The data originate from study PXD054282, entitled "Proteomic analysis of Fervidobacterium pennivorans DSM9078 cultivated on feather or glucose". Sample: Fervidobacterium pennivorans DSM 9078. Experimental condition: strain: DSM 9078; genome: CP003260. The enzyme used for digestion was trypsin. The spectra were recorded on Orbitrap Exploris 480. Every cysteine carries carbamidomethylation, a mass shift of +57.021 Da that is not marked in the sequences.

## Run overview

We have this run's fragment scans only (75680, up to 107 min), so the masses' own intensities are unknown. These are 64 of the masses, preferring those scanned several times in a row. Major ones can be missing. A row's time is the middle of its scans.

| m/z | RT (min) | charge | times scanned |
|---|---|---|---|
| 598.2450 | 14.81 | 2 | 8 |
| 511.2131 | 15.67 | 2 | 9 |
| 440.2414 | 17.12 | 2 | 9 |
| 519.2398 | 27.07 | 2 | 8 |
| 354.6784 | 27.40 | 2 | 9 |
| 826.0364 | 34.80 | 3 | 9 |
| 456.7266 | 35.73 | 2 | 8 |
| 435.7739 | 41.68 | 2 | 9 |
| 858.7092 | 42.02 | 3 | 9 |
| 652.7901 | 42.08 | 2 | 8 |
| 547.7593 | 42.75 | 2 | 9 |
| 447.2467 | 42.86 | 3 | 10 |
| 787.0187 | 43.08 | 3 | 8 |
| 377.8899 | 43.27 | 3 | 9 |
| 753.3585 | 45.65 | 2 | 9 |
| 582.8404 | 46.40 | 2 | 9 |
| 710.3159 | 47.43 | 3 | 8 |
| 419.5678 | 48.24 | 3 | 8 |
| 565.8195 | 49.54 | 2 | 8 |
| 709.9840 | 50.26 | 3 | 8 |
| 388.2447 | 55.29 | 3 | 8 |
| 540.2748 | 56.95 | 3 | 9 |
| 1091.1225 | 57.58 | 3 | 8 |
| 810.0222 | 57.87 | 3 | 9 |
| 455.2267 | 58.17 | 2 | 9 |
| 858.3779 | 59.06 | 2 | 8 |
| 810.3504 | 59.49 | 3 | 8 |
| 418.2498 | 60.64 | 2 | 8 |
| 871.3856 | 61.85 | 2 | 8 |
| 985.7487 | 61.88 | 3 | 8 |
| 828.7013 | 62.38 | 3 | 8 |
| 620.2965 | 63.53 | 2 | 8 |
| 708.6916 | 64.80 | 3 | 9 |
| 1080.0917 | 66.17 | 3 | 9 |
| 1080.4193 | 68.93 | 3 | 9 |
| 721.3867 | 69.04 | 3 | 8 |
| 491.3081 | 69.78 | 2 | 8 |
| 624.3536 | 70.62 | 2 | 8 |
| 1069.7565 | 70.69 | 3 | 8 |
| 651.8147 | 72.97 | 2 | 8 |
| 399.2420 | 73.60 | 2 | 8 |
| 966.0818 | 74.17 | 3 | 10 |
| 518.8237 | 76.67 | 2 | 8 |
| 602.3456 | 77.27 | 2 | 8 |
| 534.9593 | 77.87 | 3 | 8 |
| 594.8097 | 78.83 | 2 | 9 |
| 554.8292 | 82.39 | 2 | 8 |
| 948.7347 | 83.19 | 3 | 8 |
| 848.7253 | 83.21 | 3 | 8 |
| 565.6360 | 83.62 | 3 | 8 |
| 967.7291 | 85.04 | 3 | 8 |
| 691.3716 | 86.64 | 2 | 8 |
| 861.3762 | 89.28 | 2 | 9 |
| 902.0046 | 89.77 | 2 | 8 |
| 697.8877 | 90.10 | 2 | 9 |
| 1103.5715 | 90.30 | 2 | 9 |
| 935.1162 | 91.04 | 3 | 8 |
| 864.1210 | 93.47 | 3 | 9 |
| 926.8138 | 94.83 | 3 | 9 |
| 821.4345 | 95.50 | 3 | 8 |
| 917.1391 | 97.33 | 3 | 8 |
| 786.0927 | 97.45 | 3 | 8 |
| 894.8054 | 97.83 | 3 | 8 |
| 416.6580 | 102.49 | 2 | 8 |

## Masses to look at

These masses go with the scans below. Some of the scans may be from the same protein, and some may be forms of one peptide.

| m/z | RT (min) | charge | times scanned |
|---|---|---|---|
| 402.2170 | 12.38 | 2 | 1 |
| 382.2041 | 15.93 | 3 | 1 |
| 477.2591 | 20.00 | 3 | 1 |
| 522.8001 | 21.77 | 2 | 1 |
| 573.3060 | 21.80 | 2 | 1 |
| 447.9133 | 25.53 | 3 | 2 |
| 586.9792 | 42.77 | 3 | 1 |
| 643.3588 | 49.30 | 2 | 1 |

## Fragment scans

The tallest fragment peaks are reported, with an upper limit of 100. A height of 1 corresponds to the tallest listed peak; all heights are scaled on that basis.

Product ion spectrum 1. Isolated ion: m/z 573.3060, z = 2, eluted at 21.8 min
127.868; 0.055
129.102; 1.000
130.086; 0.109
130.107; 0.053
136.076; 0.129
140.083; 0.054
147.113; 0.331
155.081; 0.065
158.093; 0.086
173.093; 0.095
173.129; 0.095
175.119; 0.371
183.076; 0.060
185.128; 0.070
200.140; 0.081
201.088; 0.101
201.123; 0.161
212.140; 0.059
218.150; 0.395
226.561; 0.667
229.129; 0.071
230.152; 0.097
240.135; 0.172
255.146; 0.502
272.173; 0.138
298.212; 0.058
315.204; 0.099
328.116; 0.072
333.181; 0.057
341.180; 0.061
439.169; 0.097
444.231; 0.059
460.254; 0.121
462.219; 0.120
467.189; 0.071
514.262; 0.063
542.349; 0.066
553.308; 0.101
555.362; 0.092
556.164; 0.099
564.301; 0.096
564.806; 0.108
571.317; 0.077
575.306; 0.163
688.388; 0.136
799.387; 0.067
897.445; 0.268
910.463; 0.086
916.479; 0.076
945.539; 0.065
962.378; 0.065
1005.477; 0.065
What each peak is: 147.11: y1 +K, 218.15: y2 +A, 333.18: y3 +D, 462.22: y4 +E, 575.31: y5 +I, 688.39: y6 +I, 945.54: y8 +EK, 201.09: b2 +EA, 571.32: b5 +EKI, 129.10: y1-H2O, 130.09: y1-NH3, 200.14: y2-H2O, 201.12: y2-NH3, 183.08: b2-H2O, 553.31: b5-H2O, 910.46: b8-H2O, 173.09: a2, 564.30: precursor-H2O^2, 130.11: y1-H2O isotope, 564.81: precursor-H2O^2 isotope
Top hit: EAEKIIEDAK - near certain

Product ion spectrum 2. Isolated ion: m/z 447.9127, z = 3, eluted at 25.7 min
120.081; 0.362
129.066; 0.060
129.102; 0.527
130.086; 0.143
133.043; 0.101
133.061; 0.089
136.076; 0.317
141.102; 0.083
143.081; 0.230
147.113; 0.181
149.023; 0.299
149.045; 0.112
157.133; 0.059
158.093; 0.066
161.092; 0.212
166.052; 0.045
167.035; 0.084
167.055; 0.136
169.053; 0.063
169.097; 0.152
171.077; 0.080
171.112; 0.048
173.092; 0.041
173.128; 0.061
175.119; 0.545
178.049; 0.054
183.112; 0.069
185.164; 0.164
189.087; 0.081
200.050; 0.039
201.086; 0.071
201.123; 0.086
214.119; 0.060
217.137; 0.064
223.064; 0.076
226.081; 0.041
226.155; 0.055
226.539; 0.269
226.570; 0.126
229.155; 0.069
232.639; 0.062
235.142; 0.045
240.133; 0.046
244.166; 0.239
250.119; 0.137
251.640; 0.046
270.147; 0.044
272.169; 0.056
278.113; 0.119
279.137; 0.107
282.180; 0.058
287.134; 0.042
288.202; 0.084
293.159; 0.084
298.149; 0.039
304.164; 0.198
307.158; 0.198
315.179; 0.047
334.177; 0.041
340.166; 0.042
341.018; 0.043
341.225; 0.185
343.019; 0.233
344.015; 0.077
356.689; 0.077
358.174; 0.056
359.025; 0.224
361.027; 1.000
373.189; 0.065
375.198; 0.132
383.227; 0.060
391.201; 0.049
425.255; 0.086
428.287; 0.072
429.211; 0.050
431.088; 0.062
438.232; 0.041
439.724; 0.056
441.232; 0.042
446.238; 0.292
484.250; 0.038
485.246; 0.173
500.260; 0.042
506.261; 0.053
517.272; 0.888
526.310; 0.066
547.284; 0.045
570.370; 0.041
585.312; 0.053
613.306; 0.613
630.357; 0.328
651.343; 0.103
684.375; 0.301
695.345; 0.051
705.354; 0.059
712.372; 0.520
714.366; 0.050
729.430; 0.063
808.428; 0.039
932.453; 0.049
What each peak is: 175.12: y1 +R, 304.16: y2 +E, 375.20: y3 +A, 446.24: y4 +A, 517.27: y5 +A, 630.36: y6 +I, 729.43: y7 +V, 485.25: b4, 613.31: b5 +Q, 307.16: b5^2, 712.37: b6 +V, 356.69: b6^2, 158.09: y1-NH3, 287.13: y2-NH3, 358.17: y3-NH3, 429.21: y4-NH3, 298.15: b5-H2O^2, 695.35: b6-NH3, 808.43: b7-NH3, 585.31: a5, 684.38: a6, 214.12: internal-AAA
Top hit: QRAEQVIAAAER - near certain

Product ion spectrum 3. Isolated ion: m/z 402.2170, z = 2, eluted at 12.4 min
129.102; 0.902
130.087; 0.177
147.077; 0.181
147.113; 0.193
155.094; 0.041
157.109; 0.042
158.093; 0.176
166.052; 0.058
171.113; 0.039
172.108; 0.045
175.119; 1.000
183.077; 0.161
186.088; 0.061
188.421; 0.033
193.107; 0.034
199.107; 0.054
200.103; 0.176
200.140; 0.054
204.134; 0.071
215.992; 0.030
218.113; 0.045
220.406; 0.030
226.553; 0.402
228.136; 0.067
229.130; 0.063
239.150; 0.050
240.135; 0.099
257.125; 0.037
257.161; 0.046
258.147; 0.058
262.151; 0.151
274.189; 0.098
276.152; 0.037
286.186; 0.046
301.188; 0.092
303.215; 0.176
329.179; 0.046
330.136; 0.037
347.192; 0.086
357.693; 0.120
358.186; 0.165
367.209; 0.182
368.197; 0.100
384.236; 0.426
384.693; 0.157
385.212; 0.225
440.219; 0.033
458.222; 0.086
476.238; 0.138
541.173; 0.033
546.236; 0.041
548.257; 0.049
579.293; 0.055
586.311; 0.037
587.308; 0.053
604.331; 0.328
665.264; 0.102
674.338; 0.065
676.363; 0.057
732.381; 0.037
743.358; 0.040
What each peak is: 147.11: y1 +K, 276.15: y2 +E, 347.19: y3 +A, 476.24: y4 +E, 604.33: y5 +K, 732.38: y6 +Q, 200.10: b2 +AQ, 129.10: y1-H2O, 130.09: y1-NH3, 258.15: y2-H2O, 329.18: y3-H2O, 458.22: y4-H2O, 586.31: y5-H2O, 587.31: y5-NH3, 357.69: y6-H2O^2, 358.19: y6-NH3^2, 183.08: b2-NH3, 440.22: b4-NH3, 172.11: a2
Top hit: AQKEAEK - very likely

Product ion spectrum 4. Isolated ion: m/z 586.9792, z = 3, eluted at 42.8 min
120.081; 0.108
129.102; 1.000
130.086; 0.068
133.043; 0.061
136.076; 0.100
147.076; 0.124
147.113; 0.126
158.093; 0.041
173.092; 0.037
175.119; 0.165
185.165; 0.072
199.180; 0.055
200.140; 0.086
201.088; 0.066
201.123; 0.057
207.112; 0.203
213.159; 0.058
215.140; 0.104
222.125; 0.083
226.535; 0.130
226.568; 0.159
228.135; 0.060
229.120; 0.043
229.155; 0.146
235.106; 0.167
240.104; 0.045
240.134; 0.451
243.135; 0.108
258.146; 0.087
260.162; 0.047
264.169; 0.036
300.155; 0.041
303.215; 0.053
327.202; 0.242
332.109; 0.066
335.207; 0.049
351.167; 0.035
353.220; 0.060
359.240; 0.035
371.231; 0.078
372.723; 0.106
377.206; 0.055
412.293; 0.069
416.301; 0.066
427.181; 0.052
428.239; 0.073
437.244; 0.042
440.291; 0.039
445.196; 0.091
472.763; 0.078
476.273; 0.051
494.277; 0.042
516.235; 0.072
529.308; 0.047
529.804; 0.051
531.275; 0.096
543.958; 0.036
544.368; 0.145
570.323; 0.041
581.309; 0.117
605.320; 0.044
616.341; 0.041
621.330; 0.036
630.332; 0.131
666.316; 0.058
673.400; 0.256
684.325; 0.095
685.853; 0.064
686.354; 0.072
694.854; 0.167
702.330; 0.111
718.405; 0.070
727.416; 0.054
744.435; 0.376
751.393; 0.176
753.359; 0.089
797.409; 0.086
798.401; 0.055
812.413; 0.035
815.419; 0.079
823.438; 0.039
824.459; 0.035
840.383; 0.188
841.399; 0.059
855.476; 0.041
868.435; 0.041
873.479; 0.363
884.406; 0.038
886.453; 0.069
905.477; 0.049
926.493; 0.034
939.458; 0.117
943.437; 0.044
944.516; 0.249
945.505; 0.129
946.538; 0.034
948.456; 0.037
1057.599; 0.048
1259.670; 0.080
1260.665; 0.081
What each peak is: 147.11: y1 +K, 303.22: y2 +R, 416.30: y3 +L, 673.40: y5 +EQ, 744.44: y6 +A, 372.72: y6^2, 873.48: y7 +E, 437.24: y7^2, 944.52: y8 +A, 472.76: y8^2, 1057.60: y9 +L, 529.31: y9^2, 1259.67: y11 +SD, 630.33: y11^2, 694.85: y12^2 +E, 751.39: y13^2 +I, 258.15: b2 +EK, 371.23: b3 +I, 702.33: b6 +ESD, 815.42: b7 +L, 886.45: b8 +A, 129.10: y1-H2O, 130.09: y1-NH3, 200.14: y3-NH3^2, 264.17: y4-NH3^2, 727.42: y6-NH3, 855.48: y7-H2O, 428.24: y7-H2O^2, 926.49: y8-H2O, 621.33: y11-H2O^2, 685.85: y12-H2O^2, 240.13: b2-H2O, 353.22: b3-H2O, 684.33: b6-H2O, 797.41: b7-H2O, 798.40: b7-NH3, 868.44: b8-H2O, 581.31: precursor-NH3^3, 173.09: internal-AE-CO, 201.09: internal-AE, 201.12: internal-DL-CO, 215.14: internal-IE-CO, 229.12: internal-DL, 243.14: internal-IE, 300.16: internal-DLA, 332.11: internal-ESD, 445.20: internal-IESD, 686.35: y12-H2O^2 isotope, 1260.67: y11 isotope
Top hit: EKIESDLAEAEQLRK - near certain

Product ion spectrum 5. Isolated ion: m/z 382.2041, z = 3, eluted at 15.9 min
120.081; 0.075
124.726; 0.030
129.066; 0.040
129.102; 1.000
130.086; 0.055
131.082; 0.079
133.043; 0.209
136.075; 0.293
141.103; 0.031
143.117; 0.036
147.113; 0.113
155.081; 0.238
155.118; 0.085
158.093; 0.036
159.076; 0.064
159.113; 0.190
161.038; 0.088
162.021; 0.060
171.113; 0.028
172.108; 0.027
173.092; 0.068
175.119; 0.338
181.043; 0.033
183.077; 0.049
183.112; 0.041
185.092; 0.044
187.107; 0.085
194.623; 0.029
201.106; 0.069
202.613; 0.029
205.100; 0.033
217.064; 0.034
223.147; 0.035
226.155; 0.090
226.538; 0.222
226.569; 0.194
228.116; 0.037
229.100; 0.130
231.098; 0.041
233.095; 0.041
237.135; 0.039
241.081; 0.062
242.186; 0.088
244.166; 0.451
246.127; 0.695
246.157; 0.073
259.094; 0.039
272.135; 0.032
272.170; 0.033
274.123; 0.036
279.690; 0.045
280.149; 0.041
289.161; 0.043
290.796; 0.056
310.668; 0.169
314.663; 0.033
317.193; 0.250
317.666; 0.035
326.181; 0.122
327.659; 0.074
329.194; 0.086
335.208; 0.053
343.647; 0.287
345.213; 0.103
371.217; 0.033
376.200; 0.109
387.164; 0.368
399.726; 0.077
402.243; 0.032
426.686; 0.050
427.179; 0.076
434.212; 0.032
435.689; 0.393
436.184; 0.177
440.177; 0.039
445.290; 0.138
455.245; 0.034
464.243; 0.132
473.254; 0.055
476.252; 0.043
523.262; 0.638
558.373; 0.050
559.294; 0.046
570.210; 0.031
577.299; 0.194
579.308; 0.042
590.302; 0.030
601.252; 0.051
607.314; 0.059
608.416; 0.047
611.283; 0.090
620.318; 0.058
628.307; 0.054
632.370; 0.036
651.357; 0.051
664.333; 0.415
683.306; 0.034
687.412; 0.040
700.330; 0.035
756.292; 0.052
What each peak is: 175.12: y1 +R, 246.16: y2 +A, 317.19: y3 +A, 445.29: y4 +K, 223.15: y4^2, 558.37: y5 +L, 279.69: y5^2, 687.41: y6 +E, 473.25: y8^2 +EE, 158.09: y1-NH3, 335.21: y6-H2O^2, 399.73: y7-H2O^2, 464.24: y8-H2O^2, 183.08: b2-NH3, 440.18: b4-H2O, 570.21: b5-NH3, 172.11: a2, 376.20: precursor-H2O^3
Top hit: QAEEELKAAR - very likely

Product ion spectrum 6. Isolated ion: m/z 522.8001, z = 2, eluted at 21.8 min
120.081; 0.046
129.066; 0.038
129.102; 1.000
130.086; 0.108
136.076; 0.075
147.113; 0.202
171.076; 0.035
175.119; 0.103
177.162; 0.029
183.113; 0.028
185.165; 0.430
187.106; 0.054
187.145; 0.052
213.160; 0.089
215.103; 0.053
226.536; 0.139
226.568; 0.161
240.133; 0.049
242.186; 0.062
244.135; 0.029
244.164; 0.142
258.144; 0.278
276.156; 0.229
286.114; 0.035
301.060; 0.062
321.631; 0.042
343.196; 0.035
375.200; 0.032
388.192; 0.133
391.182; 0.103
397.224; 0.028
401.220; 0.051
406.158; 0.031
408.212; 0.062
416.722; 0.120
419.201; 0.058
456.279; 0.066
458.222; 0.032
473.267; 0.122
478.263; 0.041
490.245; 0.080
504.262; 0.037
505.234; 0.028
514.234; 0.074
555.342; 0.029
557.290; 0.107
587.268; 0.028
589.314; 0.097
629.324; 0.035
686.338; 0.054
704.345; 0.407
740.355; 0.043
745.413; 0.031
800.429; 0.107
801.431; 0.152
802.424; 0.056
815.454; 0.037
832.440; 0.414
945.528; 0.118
What each peak is: 147.11: y1 +K, 276.16: y2 +E, 391.18: y3 +D, 490.25: y4 +V, 589.31: y5 +V, 704.35: y6 +D, 832.44: y7 +K, 416.72: y7^2, 945.53: y8 +L, 473.27: y8^2, 213.16: b2 +VL, 456.28: b4 +KD, 555.34: b5 +V, 129.10: y1-H2O, 130.09: y1-NH3, 258.14: y2-H2O, 686.34: y6-H2O, 408.21: y7-NH3^2, 185.17: a2, 187.11: internal-DV-CO, 215.10: internal-DV, 242.19: internal-LK, 343.20: internal-KDV
Top hit: VLKDVVDEK - near certain

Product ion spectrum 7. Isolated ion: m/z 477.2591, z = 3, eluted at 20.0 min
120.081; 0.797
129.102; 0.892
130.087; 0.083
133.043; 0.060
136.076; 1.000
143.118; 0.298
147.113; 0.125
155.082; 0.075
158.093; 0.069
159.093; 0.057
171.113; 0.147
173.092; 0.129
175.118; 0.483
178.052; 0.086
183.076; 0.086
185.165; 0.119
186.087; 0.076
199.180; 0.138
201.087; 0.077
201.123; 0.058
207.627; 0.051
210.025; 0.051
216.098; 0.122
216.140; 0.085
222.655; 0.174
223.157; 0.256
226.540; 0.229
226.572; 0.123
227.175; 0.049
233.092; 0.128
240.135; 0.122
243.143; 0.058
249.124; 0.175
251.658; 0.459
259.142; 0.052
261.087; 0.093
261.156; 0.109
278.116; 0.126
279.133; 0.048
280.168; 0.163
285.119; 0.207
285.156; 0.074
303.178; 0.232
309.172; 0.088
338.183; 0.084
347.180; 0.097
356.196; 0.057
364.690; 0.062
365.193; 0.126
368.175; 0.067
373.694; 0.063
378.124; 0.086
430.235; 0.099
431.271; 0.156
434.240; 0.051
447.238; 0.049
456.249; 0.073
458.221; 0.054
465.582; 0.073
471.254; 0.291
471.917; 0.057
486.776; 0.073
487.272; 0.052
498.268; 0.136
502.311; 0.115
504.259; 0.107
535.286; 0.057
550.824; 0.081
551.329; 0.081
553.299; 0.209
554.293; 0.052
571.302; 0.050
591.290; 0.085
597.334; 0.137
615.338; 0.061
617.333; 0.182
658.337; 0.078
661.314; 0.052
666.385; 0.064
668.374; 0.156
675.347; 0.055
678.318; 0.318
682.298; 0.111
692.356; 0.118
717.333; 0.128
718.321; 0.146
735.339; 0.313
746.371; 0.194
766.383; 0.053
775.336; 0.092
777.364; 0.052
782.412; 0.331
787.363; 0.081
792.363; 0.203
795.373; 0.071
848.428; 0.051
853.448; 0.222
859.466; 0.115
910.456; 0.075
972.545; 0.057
Compared with scan 1, the neutral mass is about 284.16 Da heavier. Shared peaks include scan 1's b2. Moved by the same mass: scan 1's y1 to 431.27 (y3 here), y2 to 502.31 (y4 here), y3 to 617.33 (y5 here), y4 to 746.37 (y6 here), y5 to 859.47 (y7 here).
What each peak is: 175.12: y1 +R, 303.18: y2 +Q, 431.27: y3 +K, 216.14: y3^2, 502.31: y4 +A, 251.66: y4^2, 617.33: y5 +D, 309.17: y5^2, 746.37: y6 +E, 373.69: y6^2, 859.47: y7 +I, 430.24: y7^2, 972.55: y8 +I, 486.78: y8^2, 550.82: y9^2 +K, 615.34: y10^2 +E, 201.09: b2 +EA, 458.22: b4 +EK, 571.30: b5 +I, 158.09: y1-NH3, 207.63: y3-NH3^2, 243.14: y4-NH3^2, 364.69: y6-H2O^2, 183.08: b2-H2O, 553.30: b5-H2O, 666.39: b6-H2O, 910.46: b8-H2O, 173.09: a2, 471.25: precursor-H2O^3, 551.33: y9^2 isotope
Top hit: EAEKIIEDAKQR - near certain

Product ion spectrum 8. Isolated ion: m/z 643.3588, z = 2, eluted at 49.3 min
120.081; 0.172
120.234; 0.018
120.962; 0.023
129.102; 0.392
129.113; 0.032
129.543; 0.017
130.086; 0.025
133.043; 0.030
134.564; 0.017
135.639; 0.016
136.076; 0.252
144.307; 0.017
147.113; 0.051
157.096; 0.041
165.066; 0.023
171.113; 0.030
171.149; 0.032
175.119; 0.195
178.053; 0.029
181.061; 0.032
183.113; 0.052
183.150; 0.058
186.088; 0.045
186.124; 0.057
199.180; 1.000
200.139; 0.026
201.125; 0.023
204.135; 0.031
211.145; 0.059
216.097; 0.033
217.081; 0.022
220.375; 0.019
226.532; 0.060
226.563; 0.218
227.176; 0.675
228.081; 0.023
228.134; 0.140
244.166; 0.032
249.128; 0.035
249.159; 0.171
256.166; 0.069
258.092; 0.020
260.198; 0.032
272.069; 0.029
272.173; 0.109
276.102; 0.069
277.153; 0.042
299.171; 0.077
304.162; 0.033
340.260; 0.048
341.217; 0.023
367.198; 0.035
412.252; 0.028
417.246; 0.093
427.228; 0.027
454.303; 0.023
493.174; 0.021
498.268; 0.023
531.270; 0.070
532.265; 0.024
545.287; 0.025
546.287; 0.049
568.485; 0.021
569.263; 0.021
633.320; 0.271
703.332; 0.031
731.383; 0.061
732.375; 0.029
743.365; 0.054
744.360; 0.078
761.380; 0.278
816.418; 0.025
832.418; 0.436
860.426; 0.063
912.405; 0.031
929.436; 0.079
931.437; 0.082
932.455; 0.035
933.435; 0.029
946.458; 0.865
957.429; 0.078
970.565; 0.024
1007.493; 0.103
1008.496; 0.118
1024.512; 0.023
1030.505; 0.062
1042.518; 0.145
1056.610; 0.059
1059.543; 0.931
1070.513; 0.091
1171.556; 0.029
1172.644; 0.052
What each peak is: 175.12: y1 +R, 304.16: y2 +E, 417.25: y3 +I, 546.29: y4 +E, 633.32: y5 +S, 761.38: y6 +Q, 832.42: y7 +A, 946.46: y8 +N, 1059.54: y9 +I, 227.18: b2 +II, 340.26: b3 +I, 454.30: b4 +N, 743.37: y6-H2O, 744.36: y6-NH3, 929.44: y8-NH3, 1042.52: y9-NH3, 199.18: a2, 186.09: internal-NA, 200.14: internal-IN-CO, 216.10: internal-QS, 217.08: internal-SE, 228.13: internal-IN, 299.17: internal-INA, 341.22: internal-IIN, 427.23: internal-INAQ, 129.11: imm. R
Top hit: IIINAQSEIER - near certain

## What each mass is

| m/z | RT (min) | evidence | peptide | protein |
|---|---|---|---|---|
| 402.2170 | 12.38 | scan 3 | AQKEAEK | atpF |
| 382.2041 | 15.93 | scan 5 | QAEEELKAAR | atpF |
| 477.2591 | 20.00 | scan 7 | EAEKIIEDAKQR | atpF |
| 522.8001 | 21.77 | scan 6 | VLKDVVDEK | atpF |
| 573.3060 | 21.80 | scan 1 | EAEKIIEDAK | atpF |
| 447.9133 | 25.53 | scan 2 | QRAEQVIAAAER | atpF |
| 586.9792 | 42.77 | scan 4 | EKIESDLAEAEQLRK | atpF |
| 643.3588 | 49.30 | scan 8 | IIINAQSEIER | atpF |

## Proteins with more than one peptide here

- Scans 1, 2, 3, 4, 5, 6, 7 and 8: 8 peptides of ATP synthase subunit b (atpF, H9UB89). These scans cover residues 41-55, 63-114 and 138-146 of its 161 residues.